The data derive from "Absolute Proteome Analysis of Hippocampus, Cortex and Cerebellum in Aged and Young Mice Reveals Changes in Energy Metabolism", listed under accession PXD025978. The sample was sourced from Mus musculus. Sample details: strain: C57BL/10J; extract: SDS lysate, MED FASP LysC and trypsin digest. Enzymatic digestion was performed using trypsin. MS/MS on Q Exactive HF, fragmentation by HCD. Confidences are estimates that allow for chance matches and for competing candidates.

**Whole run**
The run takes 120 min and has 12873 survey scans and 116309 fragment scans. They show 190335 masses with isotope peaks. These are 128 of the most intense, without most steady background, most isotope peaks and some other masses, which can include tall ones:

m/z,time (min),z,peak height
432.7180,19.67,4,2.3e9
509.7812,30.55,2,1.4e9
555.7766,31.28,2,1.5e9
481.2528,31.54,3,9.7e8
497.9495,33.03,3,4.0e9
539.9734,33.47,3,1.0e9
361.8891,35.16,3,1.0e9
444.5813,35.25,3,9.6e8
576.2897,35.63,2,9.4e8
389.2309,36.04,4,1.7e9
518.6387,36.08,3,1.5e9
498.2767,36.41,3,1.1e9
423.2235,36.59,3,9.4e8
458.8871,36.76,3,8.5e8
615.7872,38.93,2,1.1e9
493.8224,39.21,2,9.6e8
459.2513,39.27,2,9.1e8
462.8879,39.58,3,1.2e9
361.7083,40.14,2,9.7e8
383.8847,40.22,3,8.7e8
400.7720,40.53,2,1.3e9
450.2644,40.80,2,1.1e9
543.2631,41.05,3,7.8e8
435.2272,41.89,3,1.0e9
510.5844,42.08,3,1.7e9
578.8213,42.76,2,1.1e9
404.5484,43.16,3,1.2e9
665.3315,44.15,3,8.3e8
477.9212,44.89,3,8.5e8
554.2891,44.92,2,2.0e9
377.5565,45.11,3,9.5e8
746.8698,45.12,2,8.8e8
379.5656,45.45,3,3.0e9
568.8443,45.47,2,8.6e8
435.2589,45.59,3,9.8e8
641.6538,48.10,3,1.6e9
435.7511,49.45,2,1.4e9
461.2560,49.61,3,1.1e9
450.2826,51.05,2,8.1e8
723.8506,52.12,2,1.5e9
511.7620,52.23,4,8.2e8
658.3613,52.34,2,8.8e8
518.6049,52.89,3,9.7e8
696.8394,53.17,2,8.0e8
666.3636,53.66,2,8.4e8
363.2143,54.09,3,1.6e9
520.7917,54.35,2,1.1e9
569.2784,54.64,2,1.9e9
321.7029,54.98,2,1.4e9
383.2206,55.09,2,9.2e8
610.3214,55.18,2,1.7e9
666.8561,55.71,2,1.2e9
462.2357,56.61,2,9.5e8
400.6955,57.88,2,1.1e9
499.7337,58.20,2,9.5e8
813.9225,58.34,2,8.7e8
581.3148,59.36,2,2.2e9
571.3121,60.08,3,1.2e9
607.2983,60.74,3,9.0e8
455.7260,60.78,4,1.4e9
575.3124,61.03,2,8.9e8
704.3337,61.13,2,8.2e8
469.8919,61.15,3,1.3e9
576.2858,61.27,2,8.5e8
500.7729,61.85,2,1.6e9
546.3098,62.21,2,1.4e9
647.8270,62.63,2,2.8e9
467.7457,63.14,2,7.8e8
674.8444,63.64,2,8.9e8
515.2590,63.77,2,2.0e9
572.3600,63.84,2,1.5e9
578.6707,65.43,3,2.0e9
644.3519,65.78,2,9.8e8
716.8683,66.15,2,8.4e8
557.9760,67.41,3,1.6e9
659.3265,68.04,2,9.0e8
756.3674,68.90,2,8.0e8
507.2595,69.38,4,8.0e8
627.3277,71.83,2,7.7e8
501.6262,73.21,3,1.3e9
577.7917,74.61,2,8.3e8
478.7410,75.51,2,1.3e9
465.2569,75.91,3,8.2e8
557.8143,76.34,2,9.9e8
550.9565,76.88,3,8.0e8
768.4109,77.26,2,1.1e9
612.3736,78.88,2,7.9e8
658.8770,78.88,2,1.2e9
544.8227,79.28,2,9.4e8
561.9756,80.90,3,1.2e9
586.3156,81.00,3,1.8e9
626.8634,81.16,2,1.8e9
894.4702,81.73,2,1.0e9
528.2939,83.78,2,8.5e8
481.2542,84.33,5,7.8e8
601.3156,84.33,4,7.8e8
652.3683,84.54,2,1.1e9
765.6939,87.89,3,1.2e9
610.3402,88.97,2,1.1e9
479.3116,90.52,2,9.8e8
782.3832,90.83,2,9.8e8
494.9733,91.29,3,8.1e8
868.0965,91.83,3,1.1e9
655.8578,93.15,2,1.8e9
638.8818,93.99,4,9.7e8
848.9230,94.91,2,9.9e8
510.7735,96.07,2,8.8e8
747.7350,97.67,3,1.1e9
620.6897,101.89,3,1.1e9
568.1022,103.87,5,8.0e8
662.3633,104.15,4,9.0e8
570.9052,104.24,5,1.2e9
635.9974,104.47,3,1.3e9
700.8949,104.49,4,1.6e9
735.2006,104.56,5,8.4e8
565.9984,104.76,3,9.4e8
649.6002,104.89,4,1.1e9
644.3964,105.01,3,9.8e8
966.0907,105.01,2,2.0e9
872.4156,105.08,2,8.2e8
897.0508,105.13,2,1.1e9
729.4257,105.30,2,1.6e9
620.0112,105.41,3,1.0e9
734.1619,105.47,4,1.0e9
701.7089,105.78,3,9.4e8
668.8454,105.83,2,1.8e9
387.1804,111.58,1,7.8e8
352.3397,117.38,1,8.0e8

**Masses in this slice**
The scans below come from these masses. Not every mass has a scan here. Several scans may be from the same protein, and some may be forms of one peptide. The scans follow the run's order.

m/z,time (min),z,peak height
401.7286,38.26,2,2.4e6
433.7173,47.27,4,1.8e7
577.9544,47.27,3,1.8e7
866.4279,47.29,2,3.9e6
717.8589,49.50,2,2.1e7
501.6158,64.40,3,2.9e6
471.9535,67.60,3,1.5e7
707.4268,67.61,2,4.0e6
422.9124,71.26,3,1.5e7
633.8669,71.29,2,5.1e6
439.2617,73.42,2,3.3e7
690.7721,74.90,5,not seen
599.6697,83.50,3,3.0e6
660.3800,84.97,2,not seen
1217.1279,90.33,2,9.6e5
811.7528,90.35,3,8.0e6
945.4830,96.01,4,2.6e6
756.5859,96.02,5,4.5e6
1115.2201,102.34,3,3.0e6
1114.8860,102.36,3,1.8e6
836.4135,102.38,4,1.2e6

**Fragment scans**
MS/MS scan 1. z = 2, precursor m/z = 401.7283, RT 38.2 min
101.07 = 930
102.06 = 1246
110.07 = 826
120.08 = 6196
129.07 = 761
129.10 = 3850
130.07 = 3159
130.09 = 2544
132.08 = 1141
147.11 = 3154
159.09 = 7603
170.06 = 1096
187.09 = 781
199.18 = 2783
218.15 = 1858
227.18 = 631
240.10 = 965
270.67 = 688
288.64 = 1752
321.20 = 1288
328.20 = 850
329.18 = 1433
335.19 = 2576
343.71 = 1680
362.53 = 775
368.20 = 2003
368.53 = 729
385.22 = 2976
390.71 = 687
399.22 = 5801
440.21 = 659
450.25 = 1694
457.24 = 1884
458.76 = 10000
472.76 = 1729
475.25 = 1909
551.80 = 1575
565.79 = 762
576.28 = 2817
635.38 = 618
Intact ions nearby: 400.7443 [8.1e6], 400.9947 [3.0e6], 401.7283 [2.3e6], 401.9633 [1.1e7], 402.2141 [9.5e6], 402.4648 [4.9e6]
Call: LLPCSAAK, 0.55
Protein: Kv channel-interacting protein 4 (Kcnip4, Q6PHZ8), if the peptide is right
Annotation: 129.10 is y1-H2O, 130.09 is y1-NH3, 147.11 is y1, 199.18 is a2, 218.15 is y2, 227.18 is b2, 288.64 is y6^2+, 576.28 is y6

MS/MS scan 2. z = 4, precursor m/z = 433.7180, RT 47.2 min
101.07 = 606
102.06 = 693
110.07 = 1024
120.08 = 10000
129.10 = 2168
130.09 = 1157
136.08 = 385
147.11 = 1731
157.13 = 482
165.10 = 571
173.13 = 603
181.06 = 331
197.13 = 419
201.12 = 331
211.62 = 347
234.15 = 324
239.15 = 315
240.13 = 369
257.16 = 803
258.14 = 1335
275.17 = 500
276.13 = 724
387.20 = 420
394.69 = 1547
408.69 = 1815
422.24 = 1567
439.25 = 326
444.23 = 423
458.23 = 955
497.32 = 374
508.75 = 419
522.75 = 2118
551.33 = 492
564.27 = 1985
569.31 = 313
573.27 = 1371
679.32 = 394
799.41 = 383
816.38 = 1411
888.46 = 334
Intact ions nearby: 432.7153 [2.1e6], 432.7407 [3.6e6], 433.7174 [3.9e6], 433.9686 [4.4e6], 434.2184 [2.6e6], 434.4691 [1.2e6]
Call: EDAPRQHVETFFQK, 0.90
Protein: Kv channel-interacting protein 4 (Kcnip4, Q6PHZ8)
Annotation: 101.07 is Q immonium, 102.06 is a1, 110.07 is H immonium, 120.08 is F immonium, 129.10 is y1-H2O, 130.09 is y1-NH3, 147.11 is y1, 211.62 is y3^2+, 257.16 is y2-H2O, 258.14 is y2-NH3, 275.17 is y2, 276.13 is b5-H2O^2+, 408.69 is b7-H2O^2+, 422.24 is y3, 458.23 is b8-H2O^2+, 522.75 is b9-H2O^2+, 569.31 is y4, 573.27 is b10-H2O^2+, 679.32 is b6-H2O, 799.41 is y6, 816.38 is b7-H2O

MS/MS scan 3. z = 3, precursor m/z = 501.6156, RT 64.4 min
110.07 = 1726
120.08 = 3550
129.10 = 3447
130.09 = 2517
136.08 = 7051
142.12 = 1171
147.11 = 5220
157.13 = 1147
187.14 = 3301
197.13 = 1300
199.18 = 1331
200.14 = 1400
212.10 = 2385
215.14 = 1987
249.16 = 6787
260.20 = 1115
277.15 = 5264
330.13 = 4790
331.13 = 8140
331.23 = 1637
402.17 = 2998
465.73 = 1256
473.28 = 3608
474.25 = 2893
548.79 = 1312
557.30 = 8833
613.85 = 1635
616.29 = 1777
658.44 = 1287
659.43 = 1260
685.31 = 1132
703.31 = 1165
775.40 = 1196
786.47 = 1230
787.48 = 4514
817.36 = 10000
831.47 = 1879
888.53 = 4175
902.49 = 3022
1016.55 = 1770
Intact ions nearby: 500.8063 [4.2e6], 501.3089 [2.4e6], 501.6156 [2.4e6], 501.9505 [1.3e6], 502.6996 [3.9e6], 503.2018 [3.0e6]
Call: YLIPNAGDATRAIK, 0.99
Protein: TBC1 domain family member 23 (Tbc1d23, Q8K0F1)
Annotation: 129.10 is y1-H2O, 130.09 is y1-NH3, 136.08 is Y immonium, 147.11 is y1, 212.10 is int PN, 249.16 is a2, 260.20 is y2, 277.15 is b2, 331.23 is y3, 548.79 is y11-NH3^2+, 557.30 is y11^2+, 613.85 is y12^2+, 831.47 is y8, 1016.55 is y10

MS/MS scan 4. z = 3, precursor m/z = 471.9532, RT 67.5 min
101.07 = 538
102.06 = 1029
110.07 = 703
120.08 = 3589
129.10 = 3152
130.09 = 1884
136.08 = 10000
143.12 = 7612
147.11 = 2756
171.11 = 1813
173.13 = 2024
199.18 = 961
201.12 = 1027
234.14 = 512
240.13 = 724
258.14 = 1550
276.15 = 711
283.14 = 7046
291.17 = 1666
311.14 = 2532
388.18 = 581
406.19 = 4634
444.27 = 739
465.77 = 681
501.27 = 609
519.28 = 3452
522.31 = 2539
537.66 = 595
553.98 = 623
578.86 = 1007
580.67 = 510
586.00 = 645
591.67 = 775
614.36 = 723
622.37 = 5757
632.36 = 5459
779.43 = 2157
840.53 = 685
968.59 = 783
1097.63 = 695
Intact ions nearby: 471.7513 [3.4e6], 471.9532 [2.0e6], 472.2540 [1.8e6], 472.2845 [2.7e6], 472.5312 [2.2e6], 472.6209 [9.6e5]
Call: GLSILLRGTVQEK, 0.99
Protein: Kv channel-interacting protein 4 (Kcnip4, Q6PHZ8)
Annotation: 101.07 is Q immonium, 102.06 is E immonium, 129.10 is y1-H2O, 130.09 is y1-NH3, 143.12 is a2, 147.11 is y1, 171.11 is b2, 240.13 is b3-H2O, 258.14 is b3, 276.15 is y2, 465.77 is y8^2+, 522.31 is y9^2+, 578.86 is y10^2+, 622.37 is y11^2+

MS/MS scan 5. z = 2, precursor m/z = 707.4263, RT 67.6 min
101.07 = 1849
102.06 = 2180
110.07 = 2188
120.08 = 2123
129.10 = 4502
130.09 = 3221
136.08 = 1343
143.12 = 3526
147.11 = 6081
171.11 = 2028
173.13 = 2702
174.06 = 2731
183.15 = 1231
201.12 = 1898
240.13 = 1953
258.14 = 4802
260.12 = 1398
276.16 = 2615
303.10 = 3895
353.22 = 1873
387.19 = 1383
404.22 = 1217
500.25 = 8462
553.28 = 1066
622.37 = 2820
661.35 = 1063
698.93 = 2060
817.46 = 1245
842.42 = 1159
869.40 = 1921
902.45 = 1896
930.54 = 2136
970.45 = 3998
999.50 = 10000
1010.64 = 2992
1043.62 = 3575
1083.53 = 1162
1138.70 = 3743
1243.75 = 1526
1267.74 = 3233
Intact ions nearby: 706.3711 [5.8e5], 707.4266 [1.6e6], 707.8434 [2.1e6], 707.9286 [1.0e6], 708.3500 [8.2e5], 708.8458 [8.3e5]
Same neutral mass as scan 4, in a different charge state and at about the same time. The peaks in common include that scan's b2, b3, y1, y2 and y11^2+.
Call: GLSILLRGTVQEK, 0.99
Protein: Kv channel-interacting protein 4 (Kcnip4, Q6PHZ8)
Annotation: 101.07 is Q immonium, 102.06 is E immonium, 129.10 is y1-H2O, 130.09 is y1-NH3, 143.12 is a2, 147.11 is y1, 171.11 is b2, 173.13 is int LS-CO, 201.12 is int LS, 240.13 is b3-H2O, 258.14 is b3, 276.16 is y2, 353.22 is b4-H2O, 387.19 is y3-NH3, 404.22 is y3, 622.37 is y11^2+, 661.35 is y6, 817.46 is y7, 930.54 is y8, 1010.64 is b10, 1043.62 is y9, 1138.70 is b11, 1243.75 is y11, 1267.74 is b12

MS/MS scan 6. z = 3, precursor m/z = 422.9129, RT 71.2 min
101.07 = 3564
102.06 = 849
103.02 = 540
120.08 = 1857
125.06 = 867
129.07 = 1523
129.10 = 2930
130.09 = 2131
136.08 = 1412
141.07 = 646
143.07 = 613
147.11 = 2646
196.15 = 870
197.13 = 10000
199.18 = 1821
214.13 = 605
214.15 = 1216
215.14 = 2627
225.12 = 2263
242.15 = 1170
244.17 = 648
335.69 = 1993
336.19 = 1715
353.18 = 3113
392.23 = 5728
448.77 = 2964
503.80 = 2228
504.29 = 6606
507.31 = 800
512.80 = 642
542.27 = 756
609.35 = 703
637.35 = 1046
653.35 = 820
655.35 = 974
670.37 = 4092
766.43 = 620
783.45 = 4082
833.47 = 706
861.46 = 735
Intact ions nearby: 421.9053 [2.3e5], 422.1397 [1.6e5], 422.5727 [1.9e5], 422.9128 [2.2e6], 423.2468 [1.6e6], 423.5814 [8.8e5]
Call: ELQILYRGFK, 0.99
Protein: Kv channel-interacting protein 4 (Kcnip4, Q6PHZ8)
Annotation: 101.07 is Q immonium, 102.06 is a1, 120.08 is F immonium, 129.10 is y1-H2O, 130.09 is y1-NH3, 136.08 is Y immonium, 147.11 is y1, 214.13 is int RG, 214.15 is int LQ-CO, 215.14 is a2, 225.12 is b2-H2O, 242.15 is int LQ, 335.69 is y5^2+, 353.18 is b3-H2O, 392.23 is y6^2+, 448.77 is y7^2+, 504.29 is y8-NH3^2+, 507.31 is y4, 512.80 is y8^2+, 670.37 is y5, 766.43 is y6-NH3, 783.45 is y6

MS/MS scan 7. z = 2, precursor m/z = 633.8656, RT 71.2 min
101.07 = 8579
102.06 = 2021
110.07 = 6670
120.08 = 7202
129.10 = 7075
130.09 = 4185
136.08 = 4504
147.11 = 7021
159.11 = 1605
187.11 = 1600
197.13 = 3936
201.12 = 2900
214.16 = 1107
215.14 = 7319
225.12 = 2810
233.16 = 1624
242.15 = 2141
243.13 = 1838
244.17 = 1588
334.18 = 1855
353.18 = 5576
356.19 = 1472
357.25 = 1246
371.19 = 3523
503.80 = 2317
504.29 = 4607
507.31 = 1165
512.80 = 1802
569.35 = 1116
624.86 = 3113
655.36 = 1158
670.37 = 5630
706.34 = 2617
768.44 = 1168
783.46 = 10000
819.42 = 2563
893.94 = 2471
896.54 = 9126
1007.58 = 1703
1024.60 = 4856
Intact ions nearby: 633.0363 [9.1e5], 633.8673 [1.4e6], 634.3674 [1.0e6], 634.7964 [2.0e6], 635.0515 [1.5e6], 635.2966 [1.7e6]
Same neutral mass as scan 6, at another charge and at about the same time. Shared peaks include that scan's y1, y4, y5, y6 and y8^2+.
Call: ELQILYRGFK, 0.99
Protein: Kv channel-interacting protein 4 (Kcnip4, Q6PHZ8)
Annotation: 101.07 is Q immonium, 102.06 is a1, 120.08 is F immonium, 129.10 is y1-H2O, 130.09 is y1-NH3, 136.08 is Y immonium, 147.11 is y1, 214.16 is int LQ-CO, 215.14 is a2, 225.12 is b2-H2O, 242.15 is int LQ, 243.13 is b2, 334.18 is y3-NH3, 353.18 is b3-H2O, 371.19 is b3, 504.29 is y8-NH3^2+, 507.31 is y4, 512.80 is y8^2+, 569.35 is y9^2+, 624.86 is p-H2O^2+, 670.37 is y5, 783.46 is y6, 896.54 is y7, 1007.58 is y8-NH3, 1024.60 is y8

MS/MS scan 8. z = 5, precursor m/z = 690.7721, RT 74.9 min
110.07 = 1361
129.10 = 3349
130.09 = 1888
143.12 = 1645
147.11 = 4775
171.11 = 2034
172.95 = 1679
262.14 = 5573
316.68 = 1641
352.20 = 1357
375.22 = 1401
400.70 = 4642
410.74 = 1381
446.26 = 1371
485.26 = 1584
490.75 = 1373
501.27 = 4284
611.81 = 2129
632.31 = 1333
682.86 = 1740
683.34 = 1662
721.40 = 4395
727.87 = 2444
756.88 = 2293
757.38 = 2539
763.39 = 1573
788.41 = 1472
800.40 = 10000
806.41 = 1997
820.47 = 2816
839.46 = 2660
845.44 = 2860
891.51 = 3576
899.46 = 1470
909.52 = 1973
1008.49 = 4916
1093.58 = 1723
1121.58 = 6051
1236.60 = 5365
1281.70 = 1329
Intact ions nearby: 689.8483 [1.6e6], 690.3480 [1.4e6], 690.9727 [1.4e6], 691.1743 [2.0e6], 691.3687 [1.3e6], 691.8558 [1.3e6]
Call: EPVRVSAVAVAPTSVHSSVGHTPIATVPAMPQEK, 0.60
Protein: Ribosome-binding protein 1 (Rrbp1, Q99PL5), if the peptide is right
Annotation: 110.07 is H immonium, 129.10 is y1-H2O, 130.09 is y1-NH3, 143.12 is int AV-CO, 147.11 is y1, 171.11 is int AV, 400.70 is y7^2+, 410.74 is b8-H2O^2+, 446.26 is b9-H2O^2+, 501.27 is y4, 632.31 is y5, 682.86 is y13-H2O^2+, 721.40 is b7-H2O, 800.40 is y7, 820.47 is b8-H2O, 891.51 is b9-H2O, 899.46 is y8, 909.52 is b9, 1281.70 is y12

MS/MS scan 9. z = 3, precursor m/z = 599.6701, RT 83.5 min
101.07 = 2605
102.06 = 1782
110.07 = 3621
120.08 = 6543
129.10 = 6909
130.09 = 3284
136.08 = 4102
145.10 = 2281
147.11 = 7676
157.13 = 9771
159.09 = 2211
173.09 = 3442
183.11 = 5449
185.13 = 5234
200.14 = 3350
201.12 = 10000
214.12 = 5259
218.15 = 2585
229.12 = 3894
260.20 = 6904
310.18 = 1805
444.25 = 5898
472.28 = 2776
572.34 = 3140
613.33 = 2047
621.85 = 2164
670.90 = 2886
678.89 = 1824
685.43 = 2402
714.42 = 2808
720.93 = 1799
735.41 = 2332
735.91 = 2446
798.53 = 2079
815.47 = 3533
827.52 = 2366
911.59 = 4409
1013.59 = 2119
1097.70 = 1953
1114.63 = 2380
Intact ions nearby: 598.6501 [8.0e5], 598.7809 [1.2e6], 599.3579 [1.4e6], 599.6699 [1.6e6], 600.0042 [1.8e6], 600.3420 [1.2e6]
Call: EVVNIQTWINKPDIK, 0.99
Protein: TBC1 domain family member 23 (Tbc1d23, Q8K0F1)
Annotation: 101.07 is Q immonium, 102.06 is a1, 129.10 is y1-H2O, 130.09 is y1-NH3, 147.11 is y1, 159.09 is W immonium, 201.12 is a2, 229.12 is b2, 260.20 is y2, 310.18 is b3-H2O, 472.28 is y4, 613.33 is y10-NH3^2+, 621.85 is y10^2+, 714.42 is y6, 735.41 is y12^2+, 735.91 is y12^2+ 13C, 1013.59 is y8, 1114.63 is y9

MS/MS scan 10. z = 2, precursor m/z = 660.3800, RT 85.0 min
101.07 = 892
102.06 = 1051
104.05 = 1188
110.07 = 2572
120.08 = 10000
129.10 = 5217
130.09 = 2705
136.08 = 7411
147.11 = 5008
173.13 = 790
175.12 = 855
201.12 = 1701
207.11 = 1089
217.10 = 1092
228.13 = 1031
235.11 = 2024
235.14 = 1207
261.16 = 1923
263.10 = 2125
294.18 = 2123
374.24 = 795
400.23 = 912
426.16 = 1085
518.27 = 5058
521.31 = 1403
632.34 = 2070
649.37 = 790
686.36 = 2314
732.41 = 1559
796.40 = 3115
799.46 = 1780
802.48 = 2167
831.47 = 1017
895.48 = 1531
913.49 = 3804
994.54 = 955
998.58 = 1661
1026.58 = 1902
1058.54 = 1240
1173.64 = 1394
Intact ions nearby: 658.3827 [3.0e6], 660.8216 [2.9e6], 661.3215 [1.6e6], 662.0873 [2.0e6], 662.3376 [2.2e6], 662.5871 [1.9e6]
Call: RVFDPALNLFK, 0.99
Protein: Ubiquitin-protein ligase E3B (Ube3b, Q9ES34)
Annotation: 120.08 is F immonium, 129.10 is y1-H2O, 130.09 is y1-NH3, 147.11 is y1, 228.13 is int LN, 235.11 is int FD-CO, 263.10 is int FD, 294.18 is y2, 400.23 is b7^2+, 518.27 is b4, 521.31 is y4, 686.36 is b6, 799.46 is b7, 802.48 is y7, 895.48 is b8-H2O, 913.49 is b8, 998.58 is a9, 1026.58 is b9, 1173.64 is b10

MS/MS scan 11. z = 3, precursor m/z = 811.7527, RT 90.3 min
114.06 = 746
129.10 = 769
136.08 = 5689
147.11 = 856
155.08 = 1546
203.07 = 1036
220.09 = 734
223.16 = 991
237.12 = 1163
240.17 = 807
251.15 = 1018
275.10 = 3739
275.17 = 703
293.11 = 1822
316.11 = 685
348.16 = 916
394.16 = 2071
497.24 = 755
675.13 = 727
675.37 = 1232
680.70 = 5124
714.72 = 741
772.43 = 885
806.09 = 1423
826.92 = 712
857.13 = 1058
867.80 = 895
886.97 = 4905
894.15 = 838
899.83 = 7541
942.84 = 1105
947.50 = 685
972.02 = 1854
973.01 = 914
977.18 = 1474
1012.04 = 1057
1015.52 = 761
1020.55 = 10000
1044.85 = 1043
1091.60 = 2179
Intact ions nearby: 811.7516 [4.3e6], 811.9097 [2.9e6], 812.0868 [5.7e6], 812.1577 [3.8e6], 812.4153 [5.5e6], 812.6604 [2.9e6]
Call: (ac)-SYTPGIGGDSAQLAQRISSNIQK, 0.90
Protein: Syntaxin-7 (Stx7, O70439)
Annotation: 129.10 is y1-H2O, 136.08 is Y immonium, 147.11 is y1, 155.08 is int PG, 203.07 is int DS, 275.10 is b2-H2O, 275.17 is y2, 293.11 is b2, 394.16 is b3, 497.24 is int PGIGGD, 680.70 is y20^3+, 772.43 is y14^2+, 886.97 is y17^2+, 972.02 is y19^2+, 1012.04 is y20-NH3^2+, 1020.55 is y20^2+

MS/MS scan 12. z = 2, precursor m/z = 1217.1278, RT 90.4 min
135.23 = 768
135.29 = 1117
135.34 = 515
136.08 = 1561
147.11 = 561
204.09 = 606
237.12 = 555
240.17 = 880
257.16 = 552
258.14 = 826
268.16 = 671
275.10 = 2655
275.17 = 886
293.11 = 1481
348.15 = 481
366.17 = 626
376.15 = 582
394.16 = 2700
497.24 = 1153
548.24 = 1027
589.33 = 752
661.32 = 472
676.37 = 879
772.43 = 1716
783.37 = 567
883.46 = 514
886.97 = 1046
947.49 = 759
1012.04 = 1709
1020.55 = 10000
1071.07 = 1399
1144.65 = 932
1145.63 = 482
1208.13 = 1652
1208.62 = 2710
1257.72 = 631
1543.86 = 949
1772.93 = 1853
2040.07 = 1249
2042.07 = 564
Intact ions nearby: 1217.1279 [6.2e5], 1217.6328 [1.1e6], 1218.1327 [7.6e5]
The same neutral mass as scan 11, at another charge and at about the same time. Recurring here: scan 11's b2, b3, y1, y2, y14^2+, y17^2+ and y20^2+.
Call: (ac)-SYTPGIGGDSAQLAQRISSNIQK, 0.99
Protein: Syntaxin-7 (Stx7, O70439)
Annotation: 136.08 is Y immonium, 147.11 is y1, 257.16 is y2-H2O, 258.14 is y2-NH3, 268.16 is int PGI, 275.10 is b2-H2O, 275.17 is y2, 293.11 is b2, 366.17 is a3, 376.15 is b3-H2O, 394.16 is b3, 497.24 is int PGIGGD, 548.24 is b5, 589.33 is y5, 661.32 is b6, 676.37 is y6, 772.43 is y14^2+, 886.97 is y17^2+, 1012.04 is y20-NH3^2+, 1020.55 is y20^2+, 1071.07 is y21^2+, 1144.65 is y10, 1208.13 is p-H2O^2+, 1208.62 is p-NH3^2+, 1257.72 is y11, 1543.86 is y14, 1772.93 is y17, 2040.07 is y20

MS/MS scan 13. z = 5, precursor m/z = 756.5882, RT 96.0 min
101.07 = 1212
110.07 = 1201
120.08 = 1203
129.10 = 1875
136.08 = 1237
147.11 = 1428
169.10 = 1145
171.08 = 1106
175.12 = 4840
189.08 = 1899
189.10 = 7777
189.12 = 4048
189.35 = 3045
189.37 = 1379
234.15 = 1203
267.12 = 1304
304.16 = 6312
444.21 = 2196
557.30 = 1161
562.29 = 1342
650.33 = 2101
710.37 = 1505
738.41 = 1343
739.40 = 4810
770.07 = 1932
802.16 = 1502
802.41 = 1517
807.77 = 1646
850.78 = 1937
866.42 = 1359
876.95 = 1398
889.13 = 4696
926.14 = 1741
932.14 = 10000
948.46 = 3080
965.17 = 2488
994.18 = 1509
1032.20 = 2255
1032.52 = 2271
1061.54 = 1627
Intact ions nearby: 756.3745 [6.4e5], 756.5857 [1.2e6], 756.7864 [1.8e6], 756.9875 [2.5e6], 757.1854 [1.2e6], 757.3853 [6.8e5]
Call: TSSPAIQNSVEDELEMATVRHRPEALELLEAQSK, 0.90
Protein: Kv channel-interacting protein 4 (Kcnip4, Q6PHZ8)
Annotation: 101.07 is Q immonium, 110.07 is H immonium, 129.10 is y1-H2O, 147.11 is y1, 171.08 is b2-H2O, 234.15 is y2, 444.21 is b5, 557.30 is b6, 562.29 is y5, 770.07 is y20^3+, 807.77 is y21^3+, 850.78 is y22^3+, 889.13 is y23^3+, 932.14 is y24^3+, 965.17 is y25^3+, 994.18 is y26^3+, 1032.20 is y27^3+

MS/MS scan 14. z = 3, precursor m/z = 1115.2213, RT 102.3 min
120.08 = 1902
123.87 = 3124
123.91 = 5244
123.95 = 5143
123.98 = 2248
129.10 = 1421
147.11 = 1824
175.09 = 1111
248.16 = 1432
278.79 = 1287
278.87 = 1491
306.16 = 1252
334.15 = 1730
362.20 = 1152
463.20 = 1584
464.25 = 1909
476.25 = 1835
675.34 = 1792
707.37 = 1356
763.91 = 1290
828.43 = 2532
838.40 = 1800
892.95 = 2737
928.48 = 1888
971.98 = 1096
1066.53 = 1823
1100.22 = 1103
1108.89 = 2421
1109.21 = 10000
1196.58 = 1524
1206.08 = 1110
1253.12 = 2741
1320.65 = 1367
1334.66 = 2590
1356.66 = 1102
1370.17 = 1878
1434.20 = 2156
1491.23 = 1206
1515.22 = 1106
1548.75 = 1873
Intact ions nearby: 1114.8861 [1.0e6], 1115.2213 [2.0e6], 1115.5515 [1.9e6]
Call: (carb)-MNVRRVESISAQLEEASSTGGFLYAQNNTK, 0.30
Protein: Kv channel-interacting protein 4 (Kcnip4, Q6PHZ8), if the peptide is right
Annotation: 120.08 is F immonium, 129.10 is y1-H2O, 147.11 is y1, 248.16 is y2, 362.20 is y3, 476.25 is y4, 675.34 is y6, 838.40 is y7, 928.48 is b7, 1066.53 is b19^2+, 1109.21 is p-H2O^3+, 1548.75 is b28^2+

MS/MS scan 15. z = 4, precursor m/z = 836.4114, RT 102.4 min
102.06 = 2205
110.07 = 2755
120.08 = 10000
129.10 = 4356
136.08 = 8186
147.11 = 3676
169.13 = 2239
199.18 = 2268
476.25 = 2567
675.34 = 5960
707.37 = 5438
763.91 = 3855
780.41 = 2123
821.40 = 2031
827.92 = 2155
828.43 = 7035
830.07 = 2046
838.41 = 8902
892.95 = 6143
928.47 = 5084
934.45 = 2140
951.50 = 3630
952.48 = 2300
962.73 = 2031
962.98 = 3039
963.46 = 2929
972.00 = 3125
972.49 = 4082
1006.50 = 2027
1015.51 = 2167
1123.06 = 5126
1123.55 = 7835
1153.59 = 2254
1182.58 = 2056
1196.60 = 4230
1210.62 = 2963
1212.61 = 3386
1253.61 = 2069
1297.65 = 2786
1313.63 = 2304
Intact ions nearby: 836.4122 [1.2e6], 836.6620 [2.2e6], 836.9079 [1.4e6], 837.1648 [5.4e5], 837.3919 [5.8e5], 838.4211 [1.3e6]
Call: (ac)-MNVRRVESISAQLEEASSTGGFLYAQNNTK, 0.90
Protein: Kv channel-interacting protein 4 (Kcnip4, Q6PHZ8)
Annotation: 102.06 is E immonium, 120.08 is F immonium, 129.10 is y1-H2O, 136.08 is Y immonium, 147.11 is y1, 476.25 is y4, 675.34 is y6, 707.37 is b12^2+, 763.91 is b13^2+, 828.43 is b14^2+, 838.41 is y7, 892.95 is b15^2+, 928.47 is b16^2+, 934.45 is y8-NH3, 951.50 is y8, 962.98 is b17-H2O^2+, 963.46 is b17-NH3^2+, 972.00 is b17^2+, 1006.50 is b18-H2O^2+, 1015.51 is b18^2+, 1123.06 is b21^2+, 1196.60 is b22^2+, 1212.61 is y11, 1313.63 is y12

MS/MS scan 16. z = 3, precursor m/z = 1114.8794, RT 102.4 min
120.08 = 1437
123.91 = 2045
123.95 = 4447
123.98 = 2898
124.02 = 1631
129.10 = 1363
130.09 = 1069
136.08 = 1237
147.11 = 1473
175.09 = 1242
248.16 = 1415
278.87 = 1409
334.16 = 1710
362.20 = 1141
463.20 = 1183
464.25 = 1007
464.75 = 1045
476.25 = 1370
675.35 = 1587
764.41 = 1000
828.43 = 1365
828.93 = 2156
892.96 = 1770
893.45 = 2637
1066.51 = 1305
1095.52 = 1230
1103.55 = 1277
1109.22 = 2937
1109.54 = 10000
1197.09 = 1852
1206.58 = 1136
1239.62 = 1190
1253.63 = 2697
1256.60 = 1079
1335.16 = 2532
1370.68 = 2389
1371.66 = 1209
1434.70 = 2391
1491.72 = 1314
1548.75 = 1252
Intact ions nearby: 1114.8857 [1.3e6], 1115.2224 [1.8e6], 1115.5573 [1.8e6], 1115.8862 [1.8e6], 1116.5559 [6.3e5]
The same neutral mass as scan 15, at another charge and at about the same time. Recurring here: that scan's b14^2+, b15^2+, y1, y4 and y6.
Call: (ac)-MNVRRVESISAQLEEASSTGGFLYAQNNTK, 0.90
Protein: Kv channel-interacting protein 4 (Kcnip4, Q6PHZ8)
Annotation: 120.08 is F immonium, 129.10 is y1-H2O, 130.09 is y1-NH3, 136.08 is Y immonium, 147.11 is y1, 248.16 is y2, 362.20 is y3, 464.25 is b7^2+, 464.75 is b7^2+ 13C, 476.25 is y4, 675.35 is y6, 828.43 is b14^2+, 828.93 is b14^2+ 13C, 892.96 is b15^2+, 893.45 is b15^2+ 13C, 1109.22 is p-NH3^3+, 1109.54 is p-NH3^3+ 13C

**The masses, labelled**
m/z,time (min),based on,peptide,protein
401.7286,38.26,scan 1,LLPCSAAK (uncertain),"Kcnip4, if the peptide is right"
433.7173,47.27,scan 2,EDAPRQHVETFFQK,Kcnip4
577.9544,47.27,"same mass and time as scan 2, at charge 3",EDAPRQHVETFFQK,Kcnip4
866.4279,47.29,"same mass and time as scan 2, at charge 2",EDAPRQHVETFFQK,Kcnip4
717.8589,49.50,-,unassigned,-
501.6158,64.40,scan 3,YLIPNAGDATRAIK,Tbc1d23
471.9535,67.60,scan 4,GLSILLRGTVQEK,Kcnip4
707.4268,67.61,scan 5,GLSILLRGTVQEK,Kcnip4
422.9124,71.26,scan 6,ELQILYRGFK,Kcnip4
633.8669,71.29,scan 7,ELQILYRGFK,Kcnip4
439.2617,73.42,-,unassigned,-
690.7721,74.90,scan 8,EPVRVSAVAVAPTSVHSSVGHTPIATVPAMPQEK (uncertain),"Rrbp1, if the peptide is right"
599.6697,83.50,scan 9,EVVNIQTWINKPDIK,Tbc1d23
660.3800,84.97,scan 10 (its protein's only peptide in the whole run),RVFDPALNLFK,Ube3b (rests on one peptide)
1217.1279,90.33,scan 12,(ac)-SYTPGIGGDSAQLAQRISSNIQK,Stx7
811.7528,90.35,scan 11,(ac)-SYTPGIGGDSAQLAQRISSNIQK,Stx7
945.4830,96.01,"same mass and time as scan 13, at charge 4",TSSPAIQNSVEDELEMATVRHRPEALELLEAQSK,Kcnip4
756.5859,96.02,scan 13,TSSPAIQNSVEDELEMATVRHRPEALELLEAQSK,Kcnip4
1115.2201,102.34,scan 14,(carb)-MNVRRVESISAQLEEASSTGGFLYAQNNTK (only a guess),"Kcnip4, if the peptide is right"
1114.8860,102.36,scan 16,(ac)-MNVRRVESISAQLEEASSTGGFLYAQNNTK,Kcnip4
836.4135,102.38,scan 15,(ac)-MNVRRVESISAQLEEASSTGGFLYAQNNTK,Kcnip4

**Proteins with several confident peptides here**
- Scans 2, 4, 5, 6, 7, 13, 15 and 16: 5 peptides of Kv channel-interacting protein 4 (Kcnip4, Q6PHZ8). These scans cover residues 1-30, 48-81, 86-95, 148-160 and 202-215 of its 250 residues. Scans 1 and 14 may belong here too.
- Scans 3 and 9: 2 peptides of TBC1 domain family member 23 (Tbc1d23, Q8K0F1). These scans cover residues 562-576 and 659-672 of its 684 residues.